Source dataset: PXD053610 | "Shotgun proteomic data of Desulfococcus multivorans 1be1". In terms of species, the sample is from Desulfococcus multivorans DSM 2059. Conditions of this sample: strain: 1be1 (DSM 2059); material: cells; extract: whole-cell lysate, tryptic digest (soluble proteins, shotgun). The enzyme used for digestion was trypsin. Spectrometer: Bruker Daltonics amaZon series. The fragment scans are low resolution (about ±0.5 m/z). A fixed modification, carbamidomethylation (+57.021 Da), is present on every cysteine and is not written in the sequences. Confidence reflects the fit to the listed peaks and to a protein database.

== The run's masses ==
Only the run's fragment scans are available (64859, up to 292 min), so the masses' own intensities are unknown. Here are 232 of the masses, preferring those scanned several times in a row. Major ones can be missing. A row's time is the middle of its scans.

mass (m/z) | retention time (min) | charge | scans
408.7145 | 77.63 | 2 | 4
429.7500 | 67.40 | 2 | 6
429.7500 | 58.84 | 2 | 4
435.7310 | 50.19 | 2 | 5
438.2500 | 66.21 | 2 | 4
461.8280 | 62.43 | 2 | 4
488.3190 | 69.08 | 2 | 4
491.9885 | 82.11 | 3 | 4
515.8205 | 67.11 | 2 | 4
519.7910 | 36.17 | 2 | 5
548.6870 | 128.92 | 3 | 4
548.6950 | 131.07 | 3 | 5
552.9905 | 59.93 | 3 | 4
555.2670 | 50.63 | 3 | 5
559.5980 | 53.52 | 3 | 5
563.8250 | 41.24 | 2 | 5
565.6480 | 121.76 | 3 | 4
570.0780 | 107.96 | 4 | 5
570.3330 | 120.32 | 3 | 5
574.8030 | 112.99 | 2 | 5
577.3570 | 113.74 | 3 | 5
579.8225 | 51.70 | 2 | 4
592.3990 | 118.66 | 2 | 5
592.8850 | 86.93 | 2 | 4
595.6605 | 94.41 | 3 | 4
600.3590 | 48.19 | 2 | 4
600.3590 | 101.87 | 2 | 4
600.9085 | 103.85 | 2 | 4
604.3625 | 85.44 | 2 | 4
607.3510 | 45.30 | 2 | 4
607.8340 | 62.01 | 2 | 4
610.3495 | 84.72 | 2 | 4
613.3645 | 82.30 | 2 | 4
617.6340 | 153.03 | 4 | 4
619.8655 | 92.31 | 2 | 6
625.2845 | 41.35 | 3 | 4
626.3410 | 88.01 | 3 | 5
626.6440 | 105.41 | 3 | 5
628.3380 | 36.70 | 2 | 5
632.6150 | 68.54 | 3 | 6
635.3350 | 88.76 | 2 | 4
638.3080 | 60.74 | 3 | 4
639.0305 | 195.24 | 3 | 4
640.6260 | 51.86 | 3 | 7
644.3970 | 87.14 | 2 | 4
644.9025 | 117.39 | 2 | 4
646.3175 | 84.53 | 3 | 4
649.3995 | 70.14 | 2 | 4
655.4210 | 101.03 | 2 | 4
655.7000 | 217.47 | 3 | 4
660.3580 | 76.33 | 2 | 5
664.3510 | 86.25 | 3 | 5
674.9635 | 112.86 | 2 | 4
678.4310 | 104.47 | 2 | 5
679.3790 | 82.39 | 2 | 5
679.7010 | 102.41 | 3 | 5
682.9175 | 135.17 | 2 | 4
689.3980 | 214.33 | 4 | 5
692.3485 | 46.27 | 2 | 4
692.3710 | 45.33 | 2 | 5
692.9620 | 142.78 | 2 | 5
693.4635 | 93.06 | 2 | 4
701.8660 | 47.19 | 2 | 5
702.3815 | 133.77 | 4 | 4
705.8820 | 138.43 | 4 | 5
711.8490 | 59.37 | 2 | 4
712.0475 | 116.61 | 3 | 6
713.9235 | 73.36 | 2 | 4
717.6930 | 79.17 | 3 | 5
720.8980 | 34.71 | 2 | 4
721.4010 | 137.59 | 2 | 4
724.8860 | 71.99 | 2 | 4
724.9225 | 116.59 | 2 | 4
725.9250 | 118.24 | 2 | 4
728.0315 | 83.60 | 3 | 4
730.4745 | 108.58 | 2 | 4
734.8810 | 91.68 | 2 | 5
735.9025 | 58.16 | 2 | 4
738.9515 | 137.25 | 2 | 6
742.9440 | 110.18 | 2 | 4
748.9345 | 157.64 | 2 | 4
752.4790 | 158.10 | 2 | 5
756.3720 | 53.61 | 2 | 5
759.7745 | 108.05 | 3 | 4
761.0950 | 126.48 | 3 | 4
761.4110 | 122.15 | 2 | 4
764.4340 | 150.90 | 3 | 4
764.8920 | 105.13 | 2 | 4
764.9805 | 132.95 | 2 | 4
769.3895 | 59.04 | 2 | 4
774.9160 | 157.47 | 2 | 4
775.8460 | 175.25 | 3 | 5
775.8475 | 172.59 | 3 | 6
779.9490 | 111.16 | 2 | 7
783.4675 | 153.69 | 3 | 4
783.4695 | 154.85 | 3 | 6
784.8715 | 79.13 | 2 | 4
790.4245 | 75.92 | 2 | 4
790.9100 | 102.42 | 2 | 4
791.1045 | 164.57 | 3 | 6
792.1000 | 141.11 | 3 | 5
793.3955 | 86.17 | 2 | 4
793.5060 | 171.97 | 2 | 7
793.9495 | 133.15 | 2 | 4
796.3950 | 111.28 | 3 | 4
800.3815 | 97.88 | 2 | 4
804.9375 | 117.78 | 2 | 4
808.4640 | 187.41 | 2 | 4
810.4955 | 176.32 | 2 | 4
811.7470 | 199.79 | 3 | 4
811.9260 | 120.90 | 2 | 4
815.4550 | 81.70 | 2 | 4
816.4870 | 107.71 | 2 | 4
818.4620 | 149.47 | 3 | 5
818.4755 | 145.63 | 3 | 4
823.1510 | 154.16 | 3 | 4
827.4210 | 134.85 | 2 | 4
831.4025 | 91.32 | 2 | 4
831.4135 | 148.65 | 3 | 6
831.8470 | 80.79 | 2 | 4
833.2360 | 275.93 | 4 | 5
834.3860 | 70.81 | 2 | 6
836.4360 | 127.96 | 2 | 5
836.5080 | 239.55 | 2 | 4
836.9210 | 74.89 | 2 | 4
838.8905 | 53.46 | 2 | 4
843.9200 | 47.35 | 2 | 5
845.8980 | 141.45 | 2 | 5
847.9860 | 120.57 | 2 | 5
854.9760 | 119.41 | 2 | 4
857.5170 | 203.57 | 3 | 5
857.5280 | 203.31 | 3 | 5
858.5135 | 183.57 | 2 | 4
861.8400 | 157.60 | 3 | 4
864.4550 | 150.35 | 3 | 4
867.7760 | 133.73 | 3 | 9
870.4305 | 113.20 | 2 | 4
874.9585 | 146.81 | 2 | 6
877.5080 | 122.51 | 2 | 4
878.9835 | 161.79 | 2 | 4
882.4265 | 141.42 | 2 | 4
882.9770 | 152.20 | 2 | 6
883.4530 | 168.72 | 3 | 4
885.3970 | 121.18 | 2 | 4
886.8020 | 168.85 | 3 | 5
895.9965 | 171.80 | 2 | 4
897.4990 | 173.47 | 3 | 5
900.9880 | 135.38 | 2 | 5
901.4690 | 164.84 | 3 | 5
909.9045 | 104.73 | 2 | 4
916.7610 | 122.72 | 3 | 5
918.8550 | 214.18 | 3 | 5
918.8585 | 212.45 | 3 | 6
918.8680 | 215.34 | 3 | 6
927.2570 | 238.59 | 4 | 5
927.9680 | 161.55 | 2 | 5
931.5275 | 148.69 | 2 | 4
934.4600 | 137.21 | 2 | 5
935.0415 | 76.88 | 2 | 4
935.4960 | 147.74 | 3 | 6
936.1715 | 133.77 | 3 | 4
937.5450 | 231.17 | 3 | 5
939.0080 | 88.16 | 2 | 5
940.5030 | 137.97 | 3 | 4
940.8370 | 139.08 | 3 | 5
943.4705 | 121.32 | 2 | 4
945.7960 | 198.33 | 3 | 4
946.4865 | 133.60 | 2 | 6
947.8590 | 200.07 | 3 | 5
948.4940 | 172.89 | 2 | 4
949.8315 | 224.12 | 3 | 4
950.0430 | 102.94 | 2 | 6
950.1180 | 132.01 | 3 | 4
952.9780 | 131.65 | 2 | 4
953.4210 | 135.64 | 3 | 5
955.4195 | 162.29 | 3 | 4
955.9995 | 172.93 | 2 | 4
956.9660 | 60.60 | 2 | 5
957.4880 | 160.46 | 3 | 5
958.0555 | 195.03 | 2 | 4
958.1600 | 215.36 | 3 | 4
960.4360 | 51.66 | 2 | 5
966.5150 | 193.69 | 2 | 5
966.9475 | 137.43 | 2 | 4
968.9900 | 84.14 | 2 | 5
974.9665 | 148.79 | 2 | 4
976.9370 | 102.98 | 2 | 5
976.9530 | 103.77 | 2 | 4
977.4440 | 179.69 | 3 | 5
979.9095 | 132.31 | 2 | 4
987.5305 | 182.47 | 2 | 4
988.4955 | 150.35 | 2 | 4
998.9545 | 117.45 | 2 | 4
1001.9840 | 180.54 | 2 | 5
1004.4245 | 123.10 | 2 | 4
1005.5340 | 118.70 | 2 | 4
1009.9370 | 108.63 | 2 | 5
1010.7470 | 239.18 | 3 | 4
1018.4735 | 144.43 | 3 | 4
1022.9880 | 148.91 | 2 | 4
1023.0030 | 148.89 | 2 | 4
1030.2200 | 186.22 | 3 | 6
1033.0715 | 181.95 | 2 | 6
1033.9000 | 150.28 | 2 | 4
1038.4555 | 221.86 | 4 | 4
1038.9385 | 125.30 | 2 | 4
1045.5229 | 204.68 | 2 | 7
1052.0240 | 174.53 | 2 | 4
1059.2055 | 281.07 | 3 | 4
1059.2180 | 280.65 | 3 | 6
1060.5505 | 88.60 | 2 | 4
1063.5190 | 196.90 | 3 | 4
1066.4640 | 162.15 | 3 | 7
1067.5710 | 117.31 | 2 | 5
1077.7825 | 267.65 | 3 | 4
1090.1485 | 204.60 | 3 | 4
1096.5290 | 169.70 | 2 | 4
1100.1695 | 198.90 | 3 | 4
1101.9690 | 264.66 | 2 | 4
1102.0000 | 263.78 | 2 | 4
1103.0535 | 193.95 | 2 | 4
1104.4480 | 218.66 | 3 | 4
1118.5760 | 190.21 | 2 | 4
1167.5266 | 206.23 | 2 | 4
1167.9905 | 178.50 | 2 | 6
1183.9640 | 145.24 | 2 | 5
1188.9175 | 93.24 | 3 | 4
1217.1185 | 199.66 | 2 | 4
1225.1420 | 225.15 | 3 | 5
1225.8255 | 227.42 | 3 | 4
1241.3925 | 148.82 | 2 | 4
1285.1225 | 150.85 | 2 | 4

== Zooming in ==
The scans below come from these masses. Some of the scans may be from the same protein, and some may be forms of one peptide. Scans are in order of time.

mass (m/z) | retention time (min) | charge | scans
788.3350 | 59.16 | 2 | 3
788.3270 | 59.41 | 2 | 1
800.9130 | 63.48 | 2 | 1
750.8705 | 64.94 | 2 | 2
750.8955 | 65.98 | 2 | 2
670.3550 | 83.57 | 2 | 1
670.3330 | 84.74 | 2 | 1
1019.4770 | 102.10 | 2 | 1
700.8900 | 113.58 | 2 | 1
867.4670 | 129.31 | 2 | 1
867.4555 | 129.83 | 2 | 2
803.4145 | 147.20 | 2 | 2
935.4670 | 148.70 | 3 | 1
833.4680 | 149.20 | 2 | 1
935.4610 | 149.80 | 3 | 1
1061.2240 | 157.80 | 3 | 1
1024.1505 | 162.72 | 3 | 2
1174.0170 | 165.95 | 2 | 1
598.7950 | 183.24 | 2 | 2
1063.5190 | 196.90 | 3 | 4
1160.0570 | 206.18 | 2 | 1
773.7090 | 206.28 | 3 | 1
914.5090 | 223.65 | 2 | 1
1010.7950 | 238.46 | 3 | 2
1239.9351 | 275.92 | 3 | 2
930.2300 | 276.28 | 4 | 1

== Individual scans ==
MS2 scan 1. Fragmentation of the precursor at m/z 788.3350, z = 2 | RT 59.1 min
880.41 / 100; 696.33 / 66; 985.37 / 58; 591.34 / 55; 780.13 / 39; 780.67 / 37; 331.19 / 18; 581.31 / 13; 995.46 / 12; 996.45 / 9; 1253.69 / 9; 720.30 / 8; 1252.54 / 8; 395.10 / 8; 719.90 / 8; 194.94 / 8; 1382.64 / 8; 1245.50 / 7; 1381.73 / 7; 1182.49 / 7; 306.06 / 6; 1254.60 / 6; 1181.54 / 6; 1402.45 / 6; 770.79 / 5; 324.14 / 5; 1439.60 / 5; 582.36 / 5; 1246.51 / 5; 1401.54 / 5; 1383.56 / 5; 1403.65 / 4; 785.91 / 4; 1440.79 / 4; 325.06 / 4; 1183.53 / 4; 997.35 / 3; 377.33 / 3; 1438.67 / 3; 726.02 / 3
Interpreted peaks:
- y3, 331.19
- y5, 591.34
- y8, 880.41
- y9, 995.46
- y10, 1181.54
- y11, 1252.54
- y12, 1381.73
- y13, 1438.67
- y13^2, 720.30
- b3, 324.14
- b4, 395.10
- b5, 581.31
- b6, 696.33
- b9, 985.37
- b11, 1245.50
- b13, 1401.54
- b3-H2O, 306.06
- b4-H2O, 377.33
- b5 M+1, 582.36
- y9 M+1, 996.45
- b11 M+1, 1246.51
- y12 M+1, 1382.64
Sequence: HGEAWDSSDMEGVR
Certainty: near certain

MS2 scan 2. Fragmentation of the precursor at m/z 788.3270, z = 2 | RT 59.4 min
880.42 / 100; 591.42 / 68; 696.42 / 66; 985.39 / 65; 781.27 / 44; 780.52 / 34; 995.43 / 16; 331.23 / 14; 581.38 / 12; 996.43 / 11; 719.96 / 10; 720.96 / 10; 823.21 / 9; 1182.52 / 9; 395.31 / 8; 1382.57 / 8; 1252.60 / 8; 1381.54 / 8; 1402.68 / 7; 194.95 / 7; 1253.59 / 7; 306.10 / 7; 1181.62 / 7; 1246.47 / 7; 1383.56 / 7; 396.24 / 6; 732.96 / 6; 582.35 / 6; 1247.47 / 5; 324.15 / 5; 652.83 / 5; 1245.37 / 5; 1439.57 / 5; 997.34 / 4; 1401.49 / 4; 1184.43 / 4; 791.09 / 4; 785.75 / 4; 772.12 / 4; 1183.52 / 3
The same precursor as scan 1 and at about the same time. Recurring here: scan 1's y3, y5, y8, y9, y10, y11, y12 and y13^2.
Interpreted peaks:
- y3, 331.23
- y5, 591.42
- y8, 880.42
- y9, 995.43
- y10, 1181.62
- y11, 1252.60
- y12, 1381.54
- y13^2, 719.96
- b2, 194.95
- b3, 324.15
- b4, 395.31
- b5, 581.38
- b6, 696.42
- b9, 985.39
- b11, 1245.37
- b13, 1401.49
- b3-H2O, 306.10
- b5 M+1, 582.35
- y9 M+1, 996.43
- y11 M+1, 1253.59
- y12 M+1, 1382.57
Sequence: HGEAWDSSDMEGVR
Certainty: near certain

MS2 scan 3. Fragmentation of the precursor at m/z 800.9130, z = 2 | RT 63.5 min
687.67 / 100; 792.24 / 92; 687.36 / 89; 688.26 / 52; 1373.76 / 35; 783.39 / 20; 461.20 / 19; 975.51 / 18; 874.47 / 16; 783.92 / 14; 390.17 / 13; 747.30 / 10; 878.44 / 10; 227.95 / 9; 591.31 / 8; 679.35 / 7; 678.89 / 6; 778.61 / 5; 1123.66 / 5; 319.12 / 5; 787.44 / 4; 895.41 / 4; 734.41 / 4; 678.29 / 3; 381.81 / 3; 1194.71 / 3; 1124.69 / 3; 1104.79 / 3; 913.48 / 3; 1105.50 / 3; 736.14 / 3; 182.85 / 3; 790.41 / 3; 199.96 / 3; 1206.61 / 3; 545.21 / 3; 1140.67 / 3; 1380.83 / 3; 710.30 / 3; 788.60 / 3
Interpreted peaks:
- y3, 319.12
- y4, 390.17
- y5, 461.20
- y8, 787.44
- y9, 874.47
- y10, 975.51
- y14, 1373.76
- y14^2, 687.67
- b2, 227.95
- b9, 913.48
- b11, 1140.67
- y14-H2O^2, 678.29
- b7-NH3, 710.30
- b9-H2O, 895.41
- b11-NH3, 1123.66
- b12-NH3, 1194.71
- parent-H2O^2, 792.24
- y8 M+1, 788.60
- b11-NH3 M+1, 1124.69
Sequence: QVPATETSVNIAADGK
Certainty: near certain

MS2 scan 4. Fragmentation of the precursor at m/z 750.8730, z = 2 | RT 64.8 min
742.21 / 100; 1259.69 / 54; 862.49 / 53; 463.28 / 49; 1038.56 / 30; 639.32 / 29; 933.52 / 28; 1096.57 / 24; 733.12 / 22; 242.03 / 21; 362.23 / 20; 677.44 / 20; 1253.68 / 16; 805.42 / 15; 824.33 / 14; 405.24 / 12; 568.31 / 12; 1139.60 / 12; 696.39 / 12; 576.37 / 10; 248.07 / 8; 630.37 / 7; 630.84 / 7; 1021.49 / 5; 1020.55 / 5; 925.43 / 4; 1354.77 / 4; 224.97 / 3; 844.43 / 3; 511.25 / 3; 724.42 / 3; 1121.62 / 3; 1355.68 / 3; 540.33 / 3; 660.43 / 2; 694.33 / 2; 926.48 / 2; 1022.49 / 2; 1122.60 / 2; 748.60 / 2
Interpreted peaks:
- y2, 248.07
- y3, 362.23
- y4, 463.28
- y5, 576.37
- y6, 677.44
- y7, 805.42
- y8, 862.49
- y9, 933.52
- y10, 1096.57
- y11, 1259.69
- y11^2, 630.37
- y12^2, 694.33
- b2, 242.03
- b3, 405.24
- b4, 568.31
- b5, 639.32
- b6, 696.39
- b7, 824.33
- b8, 925.43
- b9, 1038.56
- b10, 1139.60
- b11, 1253.68
- b12, 1354.77
- y6-NH3, 660.43
- y8-H2O, 844.43
- b9-H2O, 1020.55
- b9-NH3, 1021.49
- b10-H2O, 1121.62
- a4, 540.33
- parent-H2O^2, 742.21
- b8 M+1, 926.48
- b9-NH3 M+1, 1022.49
- b12 M+1, 1355.68
Sequence: IQYYAGQTLTNTK
Certainty: near certain

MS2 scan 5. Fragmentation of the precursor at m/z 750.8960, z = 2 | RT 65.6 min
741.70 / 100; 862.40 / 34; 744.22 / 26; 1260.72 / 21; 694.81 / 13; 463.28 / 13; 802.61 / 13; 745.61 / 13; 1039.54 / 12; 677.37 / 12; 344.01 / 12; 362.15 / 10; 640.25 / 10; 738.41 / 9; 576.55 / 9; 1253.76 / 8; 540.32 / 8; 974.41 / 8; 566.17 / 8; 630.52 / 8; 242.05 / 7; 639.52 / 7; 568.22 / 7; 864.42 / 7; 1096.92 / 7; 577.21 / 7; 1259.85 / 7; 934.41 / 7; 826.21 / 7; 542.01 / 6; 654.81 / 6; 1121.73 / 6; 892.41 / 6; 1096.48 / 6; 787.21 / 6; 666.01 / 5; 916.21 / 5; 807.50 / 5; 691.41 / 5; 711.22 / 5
The same precursor as scan 4. Recurring here: that scan's y3, y4, y5, y6, y8, y10, y11^2 and y12^2.
Interpreted peaks:
- y3, 362.15
- y4, 463.28
- y5, 576.55
- y6, 677.37
- y8, 862.40
- y10, 1096.48
- y11^2, 630.52
- y12^2, 694.81
- b2, 242.05
- b4, 568.22
- b5, 639.52
- b11, 1253.76
- b7-NH3, 807.50
- b10-H2O, 1121.73
- a4, 540.32
- parent-H2O^2, 741.70
Sequence: IQYYAGQTLTNTK
Certainty: near certain

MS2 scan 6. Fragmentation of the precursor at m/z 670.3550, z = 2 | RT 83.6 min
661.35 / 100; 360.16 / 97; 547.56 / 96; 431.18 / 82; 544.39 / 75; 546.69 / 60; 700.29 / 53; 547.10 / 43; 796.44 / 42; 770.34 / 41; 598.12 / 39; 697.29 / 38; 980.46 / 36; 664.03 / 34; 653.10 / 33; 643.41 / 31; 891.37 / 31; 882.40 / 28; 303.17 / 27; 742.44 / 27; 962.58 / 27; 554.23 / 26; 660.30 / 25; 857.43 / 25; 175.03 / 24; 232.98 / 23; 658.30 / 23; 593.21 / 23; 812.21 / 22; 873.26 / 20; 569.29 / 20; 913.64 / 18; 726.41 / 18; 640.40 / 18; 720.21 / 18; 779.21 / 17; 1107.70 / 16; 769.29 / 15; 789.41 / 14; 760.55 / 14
Interpreted peaks:
- y1, 175.03
- y2, 303.17
- y3, 360.16
- y4, 431.18
- y5, 544.39
- y6, 643.41
- y7, 742.44
- y8, 857.43
- y10, 1107.70
- y10^2, 554.23
- b2, 232.98
- b5, 598.12
- b6, 697.29
- b7, 796.44
- b9, 980.46
- b8-H2O, 891.37
- parent-H2O^2, 661.35
Sequence: TMSYDVVIAGQR
Certainty: near certain

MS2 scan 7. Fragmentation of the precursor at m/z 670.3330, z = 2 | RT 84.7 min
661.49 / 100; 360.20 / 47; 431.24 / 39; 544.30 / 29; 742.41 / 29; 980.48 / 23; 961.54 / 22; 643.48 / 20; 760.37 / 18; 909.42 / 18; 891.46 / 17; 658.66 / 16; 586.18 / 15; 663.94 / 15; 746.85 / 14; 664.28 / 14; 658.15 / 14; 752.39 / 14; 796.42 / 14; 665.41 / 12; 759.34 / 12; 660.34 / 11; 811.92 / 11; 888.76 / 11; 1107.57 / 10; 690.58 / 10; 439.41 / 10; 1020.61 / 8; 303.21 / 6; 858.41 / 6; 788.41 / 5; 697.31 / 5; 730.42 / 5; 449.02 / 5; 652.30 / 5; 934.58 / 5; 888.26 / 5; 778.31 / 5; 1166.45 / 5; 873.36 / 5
The same precursor as scan 6. Shared peaks include that scan's b9, y2, y3, y4, y5, y6, y7 and y10.
Interpreted peaks:
- y2, 303.21
- y3, 360.20
- y4, 431.24
- y5, 544.30
- y6, 643.48
- y7, 742.41
- y9, 1020.61
- y10, 1107.57
- b6, 697.31
- b7, 796.42
- b8, 909.42
- b9, 980.48
- b7-H2O, 778.31
- b8-H2O, 891.46
- parent-H2O^2, 661.49
Sequence: TMSYDVVIAGQR
Certainty: near certain

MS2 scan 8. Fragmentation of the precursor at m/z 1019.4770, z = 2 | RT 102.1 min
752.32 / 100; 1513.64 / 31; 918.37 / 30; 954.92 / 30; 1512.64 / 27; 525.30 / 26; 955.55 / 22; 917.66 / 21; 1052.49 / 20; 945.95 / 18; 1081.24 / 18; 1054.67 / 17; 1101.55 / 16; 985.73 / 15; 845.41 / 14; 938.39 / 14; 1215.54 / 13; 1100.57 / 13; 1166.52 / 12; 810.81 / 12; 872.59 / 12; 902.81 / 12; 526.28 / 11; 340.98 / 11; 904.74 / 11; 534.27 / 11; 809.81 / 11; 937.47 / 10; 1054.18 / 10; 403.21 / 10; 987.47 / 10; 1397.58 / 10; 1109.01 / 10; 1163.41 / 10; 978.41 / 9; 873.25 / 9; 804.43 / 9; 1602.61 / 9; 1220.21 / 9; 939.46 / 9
Interpreted peaks:
- y5, 525.30
- y8, 872.59
- y10, 1100.57
- y11, 1215.54
- y13^2, 752.32
- y14^2, 809.81
- y15^2, 845.41
- b5, 534.27
- b8, 937.47
- b9, 1052.49
- b12, 1397.58
- b13, 1512.64
- b16^2, 917.66
- b17^2, 945.95
- b7-H2O, 804.43
- y5 M+1, 526.28
- b13 M+1, 1513.64
Sequence: SFIADCKDDITMDLAHGK with an M+1 precursor
Certainty: near certain

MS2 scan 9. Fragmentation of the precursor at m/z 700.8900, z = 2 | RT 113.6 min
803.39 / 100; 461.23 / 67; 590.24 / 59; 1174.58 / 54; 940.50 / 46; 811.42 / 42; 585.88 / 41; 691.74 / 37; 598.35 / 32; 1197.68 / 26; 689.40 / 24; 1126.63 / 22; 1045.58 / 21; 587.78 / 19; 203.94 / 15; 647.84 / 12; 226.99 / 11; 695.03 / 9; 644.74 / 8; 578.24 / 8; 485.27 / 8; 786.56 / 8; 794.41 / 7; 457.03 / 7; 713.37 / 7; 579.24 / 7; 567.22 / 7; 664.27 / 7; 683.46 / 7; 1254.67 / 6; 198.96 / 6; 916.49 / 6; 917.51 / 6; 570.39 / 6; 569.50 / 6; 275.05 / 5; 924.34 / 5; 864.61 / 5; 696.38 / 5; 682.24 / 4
Interpreted peaks:
- y2, 203.94
- y3, 275.05
- y4, 461.23
- y5, 590.24
- y6, 689.40
- y7, 803.39
- y8, 916.49
- y9, 1045.58
- y10, 1174.58
- y10^2, 587.78
- y11^2, 644.74
- b2, 226.99
- b4, 485.27
- b5, 598.35
- b7, 811.42
- b8, 940.50
- b9, 1126.63
- b10, 1197.68
- b11, 1254.67
- b7-NH3, 794.41
- a5, 570.39
- parent-H2O^2, 691.74
Sequence: IIEEINVEWAGK
Certainty: near certain

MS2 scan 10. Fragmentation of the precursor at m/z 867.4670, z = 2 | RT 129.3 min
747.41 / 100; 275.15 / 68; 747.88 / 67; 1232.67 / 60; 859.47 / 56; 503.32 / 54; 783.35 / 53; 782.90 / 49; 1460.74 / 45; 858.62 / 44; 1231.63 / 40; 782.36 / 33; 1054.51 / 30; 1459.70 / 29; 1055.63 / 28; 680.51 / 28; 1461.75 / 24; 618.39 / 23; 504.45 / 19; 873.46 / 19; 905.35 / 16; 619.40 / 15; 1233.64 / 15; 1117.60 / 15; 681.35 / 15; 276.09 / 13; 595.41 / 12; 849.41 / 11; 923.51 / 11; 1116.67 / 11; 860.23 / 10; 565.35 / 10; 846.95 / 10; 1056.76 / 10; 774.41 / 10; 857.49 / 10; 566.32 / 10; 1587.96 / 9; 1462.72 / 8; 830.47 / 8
Interpreted peaks:
- y2, 275.15
- y4, 503.32
- y5, 618.39
- y8, 923.51
- y9, 1054.51
- y14^2, 782.90
- b6, 565.35
- b7, 680.51
- b11, 1116.67
- b12, 1231.63
- b14, 1459.70
- parent-H2O^2, 858.62
- y4 M+1, 504.45
- b7 M+1, 681.35
Sequence: AVAPLIDMYAADLDKK
Certainty: near certain

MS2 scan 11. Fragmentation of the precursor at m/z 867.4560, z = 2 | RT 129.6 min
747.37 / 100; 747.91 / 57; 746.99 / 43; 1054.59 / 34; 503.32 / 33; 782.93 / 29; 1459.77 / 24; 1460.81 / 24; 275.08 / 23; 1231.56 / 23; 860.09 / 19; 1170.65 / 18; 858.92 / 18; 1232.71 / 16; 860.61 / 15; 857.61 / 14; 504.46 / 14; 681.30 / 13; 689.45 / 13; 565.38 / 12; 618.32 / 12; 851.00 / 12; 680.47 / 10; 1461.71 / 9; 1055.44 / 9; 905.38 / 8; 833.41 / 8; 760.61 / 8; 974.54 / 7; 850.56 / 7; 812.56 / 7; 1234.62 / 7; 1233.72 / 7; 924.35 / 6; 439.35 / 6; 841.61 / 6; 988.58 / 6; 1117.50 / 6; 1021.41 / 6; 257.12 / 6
The same precursor as scan 10 and at about the same time. Shared peaks include that scan's b6, b7, b12, b14, y2, y4, y5 and y9.
Interpreted peaks:
- y2, 275.08
- y4, 503.32
- y5, 618.32
- y6, 689.45
- y7, 760.61
- y9, 1054.59
- y13^2, 747.37
- b6, 565.38
- b7, 680.47
- b9, 974.54
- b12, 1231.56
- b14, 1459.77
- y2-H2O, 257.12
- y4 M+1, 504.46
- y9 M+1, 1055.44
- b12 M+1, 1232.71
- b14 M+1, 1460.81
Sequence: AVAPLIDMYAADLDKK
Certainty: near certain

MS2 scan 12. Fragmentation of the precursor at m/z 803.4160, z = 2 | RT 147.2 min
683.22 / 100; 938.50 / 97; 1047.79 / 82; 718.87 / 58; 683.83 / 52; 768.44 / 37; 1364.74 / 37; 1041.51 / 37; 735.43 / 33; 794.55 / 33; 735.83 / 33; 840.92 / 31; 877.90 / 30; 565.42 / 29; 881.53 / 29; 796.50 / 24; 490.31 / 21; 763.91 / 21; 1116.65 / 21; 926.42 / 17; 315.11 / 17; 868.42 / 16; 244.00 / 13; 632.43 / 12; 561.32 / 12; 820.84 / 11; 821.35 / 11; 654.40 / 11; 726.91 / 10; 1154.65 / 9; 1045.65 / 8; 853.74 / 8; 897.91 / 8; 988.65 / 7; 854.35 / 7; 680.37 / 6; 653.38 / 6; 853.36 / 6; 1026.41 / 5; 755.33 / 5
Against scan 11, this peptide measures about 128.08 Da lighter. Shared peaks include that scan's b6 and b7. Shifted by that mass, divided by the ion's charge: scan 11's y5 to 490.31 (y4 here), y6 to 561.32 (y5 here), y7 to 632.43 (y6 here), y9 to 926.42 (y8 here), y13^2 to 683.22 (y12^2 here).
Interpreted peaks:
- y4, 490.31
- y5, 561.32
- y6, 632.43
- y8, 926.42
- y9, 1041.51
- y10, 1154.65
- y12, 1364.74
- y12^2, 683.22
- b6, 565.42
- b7, 680.37
- b10, 1045.65
- b11, 1116.65
- parent-H2O^2, 794.55
Sequence: AVAPLIDMYAADLDK
Certainty: near certain

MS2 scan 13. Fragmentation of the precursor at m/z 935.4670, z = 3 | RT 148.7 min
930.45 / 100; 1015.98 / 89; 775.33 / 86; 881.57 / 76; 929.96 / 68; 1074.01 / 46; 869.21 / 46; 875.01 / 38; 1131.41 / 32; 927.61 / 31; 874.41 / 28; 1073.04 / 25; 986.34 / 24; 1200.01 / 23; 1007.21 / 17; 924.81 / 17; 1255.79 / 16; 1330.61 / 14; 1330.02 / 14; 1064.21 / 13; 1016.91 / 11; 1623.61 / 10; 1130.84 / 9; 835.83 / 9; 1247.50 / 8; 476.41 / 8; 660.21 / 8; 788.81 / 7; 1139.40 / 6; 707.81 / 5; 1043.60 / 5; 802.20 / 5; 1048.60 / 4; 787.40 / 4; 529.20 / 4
Interpreted peaks:
- y6, 787.40
- y9, 1131.41
- y15^2, 881.57
- y16^2, 930.45
- y18^2, 1015.98
- y19^2, 1073.04
- y23^3, 874.41
- b6, 660.21
- b10, 1043.60
- b24^2, 1330.02
- y19-H2O^2, 1064.21
- b7 or y13^2, 775.33
Sequence: AIKDTMDGNPPDMSSLSQELQHYVK
Certainty: very likely

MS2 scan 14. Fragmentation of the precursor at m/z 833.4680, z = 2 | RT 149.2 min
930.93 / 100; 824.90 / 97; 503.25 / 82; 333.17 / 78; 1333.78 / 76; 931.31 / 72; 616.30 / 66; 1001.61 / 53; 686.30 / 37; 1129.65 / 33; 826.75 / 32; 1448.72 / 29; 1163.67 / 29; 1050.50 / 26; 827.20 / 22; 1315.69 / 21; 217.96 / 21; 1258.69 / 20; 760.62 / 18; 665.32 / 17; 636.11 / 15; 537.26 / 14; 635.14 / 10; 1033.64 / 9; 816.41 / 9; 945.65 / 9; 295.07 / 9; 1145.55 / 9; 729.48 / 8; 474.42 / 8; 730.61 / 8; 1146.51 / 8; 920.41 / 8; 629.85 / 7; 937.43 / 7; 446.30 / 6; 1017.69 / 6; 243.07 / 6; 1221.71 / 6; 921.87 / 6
Interpreted peaks:
- y2, 217.96
- y3, 333.17
- y4, 446.30
- y5, 503.25
- y6, 616.30
- y7, 729.48
- y10, 1001.61
- y11, 1129.65
- y12, 1258.69
- y12^2, 629.85
- y13^2, 686.30
- b2, 295.07
- b4, 537.26
- b5, 665.32
- b8, 937.43
- b9, 1050.50
- b10, 1163.67
- b12, 1333.78
- b13, 1448.72
- b8-NH3, 920.41
- b10-H2O, 1145.55
- b12-H2O, 1315.69
- parent-H2O^2, 824.90
Sequence: FFLEQGNTILGLDAK
Certainty: near certain

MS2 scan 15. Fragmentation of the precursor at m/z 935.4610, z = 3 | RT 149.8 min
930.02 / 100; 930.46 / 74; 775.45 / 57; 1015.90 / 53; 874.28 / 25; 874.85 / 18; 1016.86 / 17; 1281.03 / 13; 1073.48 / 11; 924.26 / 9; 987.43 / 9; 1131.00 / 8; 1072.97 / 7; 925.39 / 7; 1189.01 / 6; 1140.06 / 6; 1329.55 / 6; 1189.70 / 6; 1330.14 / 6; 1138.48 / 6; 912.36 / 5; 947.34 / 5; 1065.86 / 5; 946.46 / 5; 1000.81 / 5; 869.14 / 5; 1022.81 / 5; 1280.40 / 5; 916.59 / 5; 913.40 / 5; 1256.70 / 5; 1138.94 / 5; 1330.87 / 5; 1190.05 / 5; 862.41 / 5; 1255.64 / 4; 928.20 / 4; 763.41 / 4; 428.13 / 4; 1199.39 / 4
The same precursor as scan 13. Shared peaks include that scan's b24^2, y16^2, y18^2, y19^2 and y23^3.
Interpreted peaks:
- y7, 916.59
- y16^2, 930.02
- y17^2, 987.43
- y18^2, 1015.90
- y19^2, 1073.48
- y20^2, 1138.48
- y21^2, 1189.01
- y23^3, 874.28
- b4, 428.13
- b9, 946.46
- b12, 1255.64
- b23^2, 1280.40
- b24^2, 1329.55
- b7 or y13^2, 775.45
Sequence: AIKDTMDGNPPDMSSLSQELQHYVK
Certainty: near certain

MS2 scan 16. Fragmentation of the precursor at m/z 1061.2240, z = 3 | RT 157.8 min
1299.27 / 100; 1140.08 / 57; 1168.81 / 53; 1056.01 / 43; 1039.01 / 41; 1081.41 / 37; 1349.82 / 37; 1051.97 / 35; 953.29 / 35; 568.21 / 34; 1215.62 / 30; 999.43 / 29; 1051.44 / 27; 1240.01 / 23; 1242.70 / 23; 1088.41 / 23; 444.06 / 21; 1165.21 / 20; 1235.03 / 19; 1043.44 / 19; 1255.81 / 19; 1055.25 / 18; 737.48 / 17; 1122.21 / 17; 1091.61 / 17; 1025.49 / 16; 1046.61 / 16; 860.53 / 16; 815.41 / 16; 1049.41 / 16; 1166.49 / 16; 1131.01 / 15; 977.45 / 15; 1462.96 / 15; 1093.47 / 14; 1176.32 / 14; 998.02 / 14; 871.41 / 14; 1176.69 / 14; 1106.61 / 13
Interpreted peaks:
- y7, 737.48
- y16^2, 860.53
- y21^2, 1122.21
- y23^2, 1215.62
- y25^2, 1299.27
- b22^2, 1051.97
- b24^2, 1166.49
- b13-NH3, 1106.61
- b7-NH3 or y16-H2O^3, 568.21
- y26^2 or b15, 1349.82
- b16 or y29^2, 1462.96
- parent-H2O^3, 1055.25
Sequence: NAAGGLTPAGELAEPLVVRPTSETIIGDSFAK
Certainty: very likely

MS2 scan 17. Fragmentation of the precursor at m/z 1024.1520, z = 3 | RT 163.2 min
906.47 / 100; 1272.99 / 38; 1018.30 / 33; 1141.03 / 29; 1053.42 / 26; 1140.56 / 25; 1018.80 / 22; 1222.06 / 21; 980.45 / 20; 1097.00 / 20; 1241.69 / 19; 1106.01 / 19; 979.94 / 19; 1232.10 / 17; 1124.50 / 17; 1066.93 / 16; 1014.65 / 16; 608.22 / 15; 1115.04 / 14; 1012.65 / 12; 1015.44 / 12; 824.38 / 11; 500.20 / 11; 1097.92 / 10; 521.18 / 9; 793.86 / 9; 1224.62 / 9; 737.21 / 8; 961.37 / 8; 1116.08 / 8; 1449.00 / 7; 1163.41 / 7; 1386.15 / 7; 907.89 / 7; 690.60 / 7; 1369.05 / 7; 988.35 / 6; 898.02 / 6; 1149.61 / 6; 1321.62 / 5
Interpreted peaks:
- y3, 521.18
- y4, 608.22
- y5, 737.21
- y6, 824.38
- y11^2, 690.60
- y15^2, 906.47
- y16^2, 980.45
- y17^2, 1053.42
- y18^2, 1097.00
- y19^2, 1141.03
- y20^2, 1222.06
- y21^2, 1272.99
- y23^2, 1386.15
- b20^2, 1124.50
- b22^2, 1232.10
- b24^2, 1369.05
- b25^2, 1449.00
- b11-H2O, 1241.69
- b20-H2O^2, 1115.04
- parent-H2O^3, 1018.30
Sequence: EAVNLTYSSFFPPTHVQSQLSESWCR
Certainty: near certain

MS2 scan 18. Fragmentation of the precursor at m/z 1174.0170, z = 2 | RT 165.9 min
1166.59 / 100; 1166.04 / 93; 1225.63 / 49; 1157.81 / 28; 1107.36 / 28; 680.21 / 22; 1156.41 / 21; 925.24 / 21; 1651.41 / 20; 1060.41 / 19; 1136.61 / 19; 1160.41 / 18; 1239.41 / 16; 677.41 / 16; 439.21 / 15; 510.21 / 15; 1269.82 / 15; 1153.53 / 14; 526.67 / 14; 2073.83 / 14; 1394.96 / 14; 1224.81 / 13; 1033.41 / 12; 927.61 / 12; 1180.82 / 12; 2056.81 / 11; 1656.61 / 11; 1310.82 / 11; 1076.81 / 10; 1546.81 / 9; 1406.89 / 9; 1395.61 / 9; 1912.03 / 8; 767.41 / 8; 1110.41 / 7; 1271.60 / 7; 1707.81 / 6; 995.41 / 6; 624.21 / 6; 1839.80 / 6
Interpreted peaks:
- y3, 439.21
- y4, 510.21
- y6, 680.21
- y7, 767.41
- y11, 1153.53
- y12, 1224.81
- y14, 1394.96
- b6, 677.41
- y11-NH3, 1136.61
- y18-NH3, 1839.80
- b17-NH3, 1707.81
- a11, 1166.59
- y9 or a8, 925.24
Sequence: [Gln->pyro-Glu]-QTYDSVM[Oxidation]EGIADIGTSGLAYTR
Certainty: very likely

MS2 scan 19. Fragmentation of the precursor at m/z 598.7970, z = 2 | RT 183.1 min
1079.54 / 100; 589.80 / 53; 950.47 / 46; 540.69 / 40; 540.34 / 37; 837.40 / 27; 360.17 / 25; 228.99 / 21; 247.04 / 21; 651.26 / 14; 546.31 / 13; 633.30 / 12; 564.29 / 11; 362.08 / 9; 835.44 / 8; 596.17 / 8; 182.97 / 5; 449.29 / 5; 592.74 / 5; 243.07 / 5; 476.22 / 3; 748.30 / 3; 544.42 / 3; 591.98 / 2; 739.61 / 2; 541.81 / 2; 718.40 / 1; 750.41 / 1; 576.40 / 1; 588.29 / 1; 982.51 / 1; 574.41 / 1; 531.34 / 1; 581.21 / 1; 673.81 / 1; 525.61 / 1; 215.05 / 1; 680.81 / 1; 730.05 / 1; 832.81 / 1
Interpreted peaks:
- y2, 247.04
- y3, 360.17
- y4, 546.31
- y5, 633.30
- y6, 748.30
- y7, 835.44
- b3, 362.08
- b4, 449.29
- b5, 564.29
- b6, 651.26
- b7, 837.40
- b8, 950.47
- b9, 1079.54
- parent-H2O^2, 589.80
Sequence: TLFSDSWLEV
Certainty: near certain

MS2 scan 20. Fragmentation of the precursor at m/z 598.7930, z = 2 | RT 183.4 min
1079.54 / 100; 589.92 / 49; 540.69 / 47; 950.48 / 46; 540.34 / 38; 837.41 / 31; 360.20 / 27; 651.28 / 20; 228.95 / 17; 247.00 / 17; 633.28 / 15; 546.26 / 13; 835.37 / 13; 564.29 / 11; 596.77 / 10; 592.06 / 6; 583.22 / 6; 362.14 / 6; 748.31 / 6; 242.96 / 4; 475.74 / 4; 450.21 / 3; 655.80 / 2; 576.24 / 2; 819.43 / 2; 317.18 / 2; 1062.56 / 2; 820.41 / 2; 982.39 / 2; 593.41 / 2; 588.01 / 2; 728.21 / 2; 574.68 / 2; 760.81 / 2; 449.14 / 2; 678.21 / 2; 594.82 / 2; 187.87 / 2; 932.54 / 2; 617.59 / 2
Same precursor as scan 19 and at about the same time. Shared peaks include scan 19's b8, b9, y2, y3, y4, y5, y6 and y7.
Interpreted peaks:
- y2, 247.00
- y3, 360.20
- y4, 546.26
- y5, 633.28
- y6, 748.31
- y7, 835.37
- y8, 982.39
- b3, 362.14
- b5, 564.29
- b6, 651.28
- b7, 837.41
- b8, 950.48
- b9, 1079.54
- b7-H2O, 819.43
- b9-NH3, 1062.56
- parent-H2O^2, 589.92
Sequence: TLFSDSWLEV
Certainty: near certain

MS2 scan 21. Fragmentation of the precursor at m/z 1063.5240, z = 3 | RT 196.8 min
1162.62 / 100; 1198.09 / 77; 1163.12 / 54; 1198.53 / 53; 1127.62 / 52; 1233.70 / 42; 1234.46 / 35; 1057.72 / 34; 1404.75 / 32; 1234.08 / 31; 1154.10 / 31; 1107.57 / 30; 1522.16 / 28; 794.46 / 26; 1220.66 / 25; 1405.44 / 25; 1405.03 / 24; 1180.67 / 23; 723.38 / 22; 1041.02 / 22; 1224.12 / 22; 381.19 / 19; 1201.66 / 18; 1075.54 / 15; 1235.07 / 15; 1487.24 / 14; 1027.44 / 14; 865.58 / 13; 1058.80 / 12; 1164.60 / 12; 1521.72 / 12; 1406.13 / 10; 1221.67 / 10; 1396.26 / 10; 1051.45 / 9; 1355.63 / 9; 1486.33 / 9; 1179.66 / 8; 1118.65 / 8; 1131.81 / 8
Interpreted peaks:
- y3, 381.19
- y6, 723.38
- y7, 794.46
- y8, 865.58
- y12, 1179.66
- y21^2, 1051.45
- b11, 1201.66
- b20^2, 1041.02
- b23^2, 1162.62
- b24^2, 1198.09
- b25^2, 1233.70
- b27^2, 1355.63
- b28^2, 1404.75
- b29^2, 1486.33
- b30^2, 1522.16
- parent-H2O^3, 1057.72
Sequence: GRFPLMSAIDLPFGYTSGVAATAAANEVYAK
Certainty: very likely

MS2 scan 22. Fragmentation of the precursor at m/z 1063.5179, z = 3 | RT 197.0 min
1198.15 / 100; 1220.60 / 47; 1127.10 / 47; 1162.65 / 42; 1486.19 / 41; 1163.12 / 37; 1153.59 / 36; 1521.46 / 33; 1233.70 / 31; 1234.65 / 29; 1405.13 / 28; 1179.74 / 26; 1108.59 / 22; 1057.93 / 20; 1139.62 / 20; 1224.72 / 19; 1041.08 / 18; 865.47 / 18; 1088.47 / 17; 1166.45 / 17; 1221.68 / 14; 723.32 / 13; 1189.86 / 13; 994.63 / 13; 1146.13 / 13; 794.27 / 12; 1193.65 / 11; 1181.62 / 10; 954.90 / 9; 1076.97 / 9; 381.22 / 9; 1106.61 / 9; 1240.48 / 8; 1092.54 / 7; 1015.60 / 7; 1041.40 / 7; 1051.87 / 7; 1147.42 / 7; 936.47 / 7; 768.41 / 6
Same precursor as scan 21 and at about the same time. The peaks in common include scan 21's b25^2, b28^2, b29^2, y3, y6, y7, y8 and y12.
Interpreted peaks:
- y3, 381.22
- y6, 723.32
- y7, 794.27
- y8, 865.47
- y9, 936.47
- y11, 1108.59
- y12, 1179.74
- y20^2, 994.63
- b10, 1088.47
- b20^2, 1041.08
- b21^2, 1076.97
- b22^2, 1127.10
- b23^2, 1162.65
- b24^2, 1198.15
- b25^2, 1233.70
- b28^2, 1405.13
- b29^2, 1486.19
- b30^2, 1521.46
- b23-H2O^2, 1153.59
- b25-H2O^2, 1224.72
- parent-H2O^3, 1057.93
Sequence: GRFPLMSAIDLPFGYTSGVAATAAANEVYAK
Certainty: very likely

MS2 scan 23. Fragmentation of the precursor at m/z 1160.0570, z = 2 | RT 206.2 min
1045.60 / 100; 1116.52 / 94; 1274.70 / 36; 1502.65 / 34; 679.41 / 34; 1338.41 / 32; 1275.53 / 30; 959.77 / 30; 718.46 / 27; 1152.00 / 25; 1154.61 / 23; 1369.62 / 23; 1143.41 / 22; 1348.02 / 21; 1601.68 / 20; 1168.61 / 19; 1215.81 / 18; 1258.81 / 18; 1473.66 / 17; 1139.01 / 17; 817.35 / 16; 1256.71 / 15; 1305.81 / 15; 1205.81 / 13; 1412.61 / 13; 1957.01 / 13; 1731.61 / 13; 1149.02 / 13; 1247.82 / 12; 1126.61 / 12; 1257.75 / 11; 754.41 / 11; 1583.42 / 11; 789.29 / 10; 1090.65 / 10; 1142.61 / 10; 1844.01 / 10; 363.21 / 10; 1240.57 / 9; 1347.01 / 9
Interpreted peaks:
- y3, 363.21
- y6, 718.46
- y7, 817.35
- y9, 1045.60
- y10, 1116.52
- y13, 1473.66
- b8, 789.29
- b11, 1090.65
- b13, 1274.70
- b15, 1502.65
- b16, 1601.68
- b18, 1844.01
- b19, 1957.01
- b13-H2O, 1256.71
- parent-NH3^2, 1152.00
- b13-H2O M+1, 1257.75
- b13 M+1, 1275.53
Sequence: TLADLGMSGEDIAPMVEILGMR
Certainty: very likely

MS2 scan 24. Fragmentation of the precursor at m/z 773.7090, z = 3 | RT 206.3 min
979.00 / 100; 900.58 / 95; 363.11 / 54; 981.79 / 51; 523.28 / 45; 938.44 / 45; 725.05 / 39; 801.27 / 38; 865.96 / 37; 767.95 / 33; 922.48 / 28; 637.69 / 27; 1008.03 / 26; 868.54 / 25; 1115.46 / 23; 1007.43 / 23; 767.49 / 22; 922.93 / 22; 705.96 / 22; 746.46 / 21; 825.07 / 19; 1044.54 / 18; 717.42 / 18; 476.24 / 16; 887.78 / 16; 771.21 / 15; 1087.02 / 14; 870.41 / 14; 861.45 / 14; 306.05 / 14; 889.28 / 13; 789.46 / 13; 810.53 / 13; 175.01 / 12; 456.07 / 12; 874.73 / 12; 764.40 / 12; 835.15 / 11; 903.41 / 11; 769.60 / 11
Interpreted peaks:
- y1, 175.01
- y2, 306.05
- y3, 363.11
- y4, 476.24
- y9^2, 523.28
- y16^2, 874.73
- y17^2, 903.41
- b8, 789.46
- b13^2, 637.69
- b16^2, 801.27
- b17^2, 865.96
- b18^2, 922.48
- b19^2, 979.00
- b20^2, 1007.43
- parent-H2O^3, 767.95
Sequence: TLADLGMSGEDIAPMVEILGMR
Certainty: very likely

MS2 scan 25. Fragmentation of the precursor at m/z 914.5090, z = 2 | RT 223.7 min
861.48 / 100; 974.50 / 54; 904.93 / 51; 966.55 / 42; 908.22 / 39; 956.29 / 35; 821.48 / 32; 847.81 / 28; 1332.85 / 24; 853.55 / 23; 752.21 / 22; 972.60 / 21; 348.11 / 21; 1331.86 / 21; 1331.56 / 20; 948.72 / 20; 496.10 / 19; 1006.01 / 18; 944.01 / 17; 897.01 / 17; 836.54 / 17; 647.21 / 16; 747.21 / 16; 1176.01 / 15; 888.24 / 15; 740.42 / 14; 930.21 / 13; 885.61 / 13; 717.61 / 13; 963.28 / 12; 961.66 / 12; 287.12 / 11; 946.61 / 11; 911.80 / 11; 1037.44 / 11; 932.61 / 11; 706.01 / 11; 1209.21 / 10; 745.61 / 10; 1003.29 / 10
Interpreted peaks:
- y7, 861.48
- y8, 974.50
- y11, 1331.86
- y13^2, 821.48
- b4, 496.10
- b7, 853.55
- b8, 966.55
- y2-NH3, 287.12
- b7-NH3, 836.54
- parent-H2O^2, 904.93
Sequence: NAYFPLFIPISFLER with an M+1 precursor
Certainty: very likely

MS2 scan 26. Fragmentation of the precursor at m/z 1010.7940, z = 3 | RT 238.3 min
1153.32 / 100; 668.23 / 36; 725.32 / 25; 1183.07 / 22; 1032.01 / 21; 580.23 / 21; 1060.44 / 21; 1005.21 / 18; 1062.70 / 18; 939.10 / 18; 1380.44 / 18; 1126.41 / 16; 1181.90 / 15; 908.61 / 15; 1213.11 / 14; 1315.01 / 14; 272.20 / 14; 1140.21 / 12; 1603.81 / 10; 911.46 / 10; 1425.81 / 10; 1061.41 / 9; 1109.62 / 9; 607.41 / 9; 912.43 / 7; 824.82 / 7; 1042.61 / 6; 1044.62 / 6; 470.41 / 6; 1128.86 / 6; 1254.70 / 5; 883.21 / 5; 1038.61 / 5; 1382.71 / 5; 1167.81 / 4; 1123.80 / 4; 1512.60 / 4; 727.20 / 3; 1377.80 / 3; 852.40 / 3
Interpreted peaks:
- y2, 272.20
- y6, 668.23
- y7, 725.32
- y8, 911.46
- y9, 1042.61
- y14^2, 824.82
- y19^2, 1062.70
- b11, 1254.70
- b13, 1382.71
- b19^2, 1060.44
- b20^2, 1153.32
- b21^2, 1181.90
- b25^2, 1380.44
- a5, 580.23
- b24-H2O^2 or b24-NH3^2, 1315.01
Sequence: YEAMIPMAAEFGADFCALMWGPEGLPR
Certainty: very likely

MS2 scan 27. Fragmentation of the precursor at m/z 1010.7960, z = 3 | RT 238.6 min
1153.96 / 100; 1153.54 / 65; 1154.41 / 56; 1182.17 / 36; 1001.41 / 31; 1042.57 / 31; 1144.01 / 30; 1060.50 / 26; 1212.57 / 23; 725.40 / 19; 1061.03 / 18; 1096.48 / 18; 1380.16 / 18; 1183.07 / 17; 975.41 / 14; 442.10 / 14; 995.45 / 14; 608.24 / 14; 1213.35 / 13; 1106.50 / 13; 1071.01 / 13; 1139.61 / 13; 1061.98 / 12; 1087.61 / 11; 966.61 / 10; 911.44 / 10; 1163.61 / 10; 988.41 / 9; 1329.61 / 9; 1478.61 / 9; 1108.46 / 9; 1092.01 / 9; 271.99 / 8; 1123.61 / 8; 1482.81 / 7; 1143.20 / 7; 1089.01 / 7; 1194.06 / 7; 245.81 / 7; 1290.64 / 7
Same precursor as scan 26 and at about the same time. The peaks in common include scan 26's b19^2, b21^2, b25^2, y2, y7, y8 and y9.
Interpreted peaks:
- y2, 271.99
- y4, 442.10
- y7, 725.40
- y8, 911.44
- y9, 1042.57
- y21^2, 1163.61
- b5, 608.24
- b19^2, 1060.50
- b20^2, 1153.96
- b21^2, 1182.17
- b25^2, 1380.16
- y20-H2O^2, 1089.01
Sequence: YEAMIPMAAEFGADFCALMWGPEGLPR
Certainty: very likely

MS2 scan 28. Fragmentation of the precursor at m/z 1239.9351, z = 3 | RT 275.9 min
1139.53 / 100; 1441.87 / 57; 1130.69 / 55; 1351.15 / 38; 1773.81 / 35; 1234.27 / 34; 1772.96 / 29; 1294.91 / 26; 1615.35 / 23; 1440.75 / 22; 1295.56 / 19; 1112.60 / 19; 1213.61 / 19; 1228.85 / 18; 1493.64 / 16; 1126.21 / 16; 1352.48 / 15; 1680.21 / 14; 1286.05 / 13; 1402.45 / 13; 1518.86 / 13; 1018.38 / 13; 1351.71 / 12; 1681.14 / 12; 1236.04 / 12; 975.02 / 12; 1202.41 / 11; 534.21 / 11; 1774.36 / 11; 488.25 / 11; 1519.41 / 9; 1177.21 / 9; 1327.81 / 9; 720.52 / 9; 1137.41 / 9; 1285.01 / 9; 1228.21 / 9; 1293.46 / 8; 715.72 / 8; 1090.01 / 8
Interpreted peaks:
- y4, 488.25
- y9, 1018.38
- y13, 1440.75
- y31^2, 1773.81
- b11, 1293.46
- b13, 1493.64
- b17^2, 975.02
- b19^2, 1090.01
- b20^2, 1139.53
- b24^2, 1351.15
- b30^2, 1680.21
- b5-H2O, 534.21
- b20-H2O^2, 1130.69
- b23-H2O^2, 1285.01
- y11-NH3 or y22^2, 1213.61
- b22-NH3^2 or b22-H2O^2, 1236.04
- parent-H2O^3, 1234.27
Sequence: DGHELMPWVVETVQEVVDDVPLVLDTSNIEAIR
Certainty: very likely

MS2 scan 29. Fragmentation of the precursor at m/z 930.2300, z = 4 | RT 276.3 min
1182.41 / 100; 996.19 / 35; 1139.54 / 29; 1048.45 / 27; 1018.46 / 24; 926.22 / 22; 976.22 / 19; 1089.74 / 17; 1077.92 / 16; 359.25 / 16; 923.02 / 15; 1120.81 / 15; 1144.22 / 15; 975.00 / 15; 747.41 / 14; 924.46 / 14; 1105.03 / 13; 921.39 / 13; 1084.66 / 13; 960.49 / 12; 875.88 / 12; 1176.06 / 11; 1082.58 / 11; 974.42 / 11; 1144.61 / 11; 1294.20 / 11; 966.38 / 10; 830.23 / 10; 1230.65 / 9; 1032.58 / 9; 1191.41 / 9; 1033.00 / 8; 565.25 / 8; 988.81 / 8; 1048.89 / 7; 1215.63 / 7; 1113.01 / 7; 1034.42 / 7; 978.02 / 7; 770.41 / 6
The same neutral mass as scan 28, in a different charge state and at about the same time. Recurring here: that scan's b17^2, b20^2 and y9.
Interpreted peaks:
- y3, 359.25
- y9, 1018.46
- y11, 1230.65
- y14^2, 770.41
- y19^2, 1048.89
- y20^2, 1113.01
- b8, 966.38
- b13^2, 747.41
- b15^2, 875.88
- b17^2, 975.00
- b18^2, 1032.58
- b20^2, 1139.54
- b23^2, 1294.20
Sequence: DGHELMPWVVETVQEVVDDVPLVLDTSNIEAIR
Certainty: very likely

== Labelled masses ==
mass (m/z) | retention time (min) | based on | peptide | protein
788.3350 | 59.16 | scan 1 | HGEAWDSSDMEGVR | Extracellular solute-binding protein, family 7 (S7TYM9)
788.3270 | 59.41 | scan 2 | HGEAWDSSDMEGVR | Extracellular solute-binding protein, family 7 (S7TYM9)
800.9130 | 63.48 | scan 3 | QVPATETSVNIAADGK | Electron transfer flavoprotein subunit beta (S7VBR3)
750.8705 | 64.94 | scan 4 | IQYYAGQTLTNTK | Extracellular solute-binding protein, family 7 (S7TYM9)
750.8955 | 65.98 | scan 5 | IQYYAGQTLTNTK | Extracellular solute-binding protein, family 7 (S7TYM9)
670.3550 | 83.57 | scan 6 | TMSYDVVIAGQR | Electron transfer flavoprotein subunit beta (S7VBR3)
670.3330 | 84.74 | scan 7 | TMSYDVVIAGQR | Electron transfer flavoprotein subunit beta (S7VBR3)
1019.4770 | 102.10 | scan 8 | SFIADCKDDITMDLAHGK with an M+1 precursor | Dihydropteroate synthase DHPS (S7TF77)
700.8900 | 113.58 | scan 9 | IIEEINVEWAGK | Extracellular solute-binding protein, family 7 (S7TYM9)
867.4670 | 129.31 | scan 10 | AVAPLIDMYAADLDKK | Extracellular solute-binding protein, family 7 (S7TYM9)
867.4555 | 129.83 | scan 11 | AVAPLIDMYAADLDKK | Extracellular solute-binding protein, family 7 (S7TYM9)
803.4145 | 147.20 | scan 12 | AVAPLIDMYAADLDK | Extracellular solute-binding protein, family 7 (S7TYM9)
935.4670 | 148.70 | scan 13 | AIKDTMDGNPPDMSSLSQELQHYVK | Dihydropteroate synthase DHPS (S7TF77)
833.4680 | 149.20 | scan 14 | FFLEQGNTILGLDAK | Extracellular solute-binding protein, family 7 (S7TYM9)
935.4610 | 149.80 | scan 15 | AIKDTMDGNPPDMSSLSQELQHYVK | Dihydropteroate synthase DHPS (S7TF77)
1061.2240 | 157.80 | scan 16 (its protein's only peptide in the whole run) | NAAGGLTPAGELAEPLVVRPTSETIIGDSFAK | proS (rests on one peptide)
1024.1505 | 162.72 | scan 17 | EAVNLTYSSFFPPTHVQSQLSESWCR | Extracellular solute-binding protein, family 7 (S7TYM9)
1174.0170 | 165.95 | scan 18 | [Gln->pyro-Glu]-QTYDSVM[Oxidation]EGIADIGTSGLAYTR | Extracellular solute-binding protein, family 7 (S7TYM9)
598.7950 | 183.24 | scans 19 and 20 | TLFSDSWLEV | Dihydropteroate synthase DHPS (S7TF77)
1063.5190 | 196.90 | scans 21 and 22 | GRFPLMSAIDLPFGYTSGVAATAAANEVYAK | Extracellular solute-binding protein, family 7 (S7TYM9)
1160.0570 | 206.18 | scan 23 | TLADLGMSGEDIAPMVEILGMR | Electron transfer flavoprotein subunit beta (S7VBR3)
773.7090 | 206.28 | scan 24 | TLADLGMSGEDIAPMVEILGMR | Electron transfer flavoprotein subunit beta (S7VBR3)
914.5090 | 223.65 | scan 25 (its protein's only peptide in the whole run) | NAYFPLFIPISFLER with an M+1 precursor | proS (rests on one peptide)
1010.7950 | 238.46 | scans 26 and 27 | YEAMIPMAAEFGADFCALMWGPEGLPR | Dihydropteroate synthase DHPS (S7TF77)
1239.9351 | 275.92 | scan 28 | DGHELMPWVVETVQEVVDDVPLVLDTSNIEAIR | Dihydropteroate synthase DHPS (S7TF77)
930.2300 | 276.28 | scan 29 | DGHELMPWVVETVQEVVDDVPLVLDTSNIEAIR | Dihydropteroate synthase DHPS (S7TF77)

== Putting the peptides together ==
- Scans 1, 2, 4, 5, 9, 10, 11, 12, 14, 17, 18, 21 and 22: 9 peptides of Extracellular solute-binding protein, family 7 (dsmv_1824, S7TYM9). These scans cover residues 32-57, 69-134, 261-301 and 309-324 of its 343 residues.
- Scans 3, 6, 7, 23 and 24: 3 peptides of Electron transfer flavoprotein subunit beta (dsmv_1912, S7VBR3). These scans cover residues 9-24, 108-119 and 204-225 of its 259 residues.
- Scans 8, 13, 15, 19, 20, 26, 27, 28 and 29: 5 peptides of Dihydropteroate synthase DHPS (dsmv_0562, S7TF77). These scans cover residues 67-99, 121-147, 242-259, 266-290 and 299-308 of its 308 residues.
- Scans 16 and 25: 2 peptides of Proline--tRNA ligase (proS, S7U0U2). These scans cover residues 68-82 and 105-136 of its 506 residues.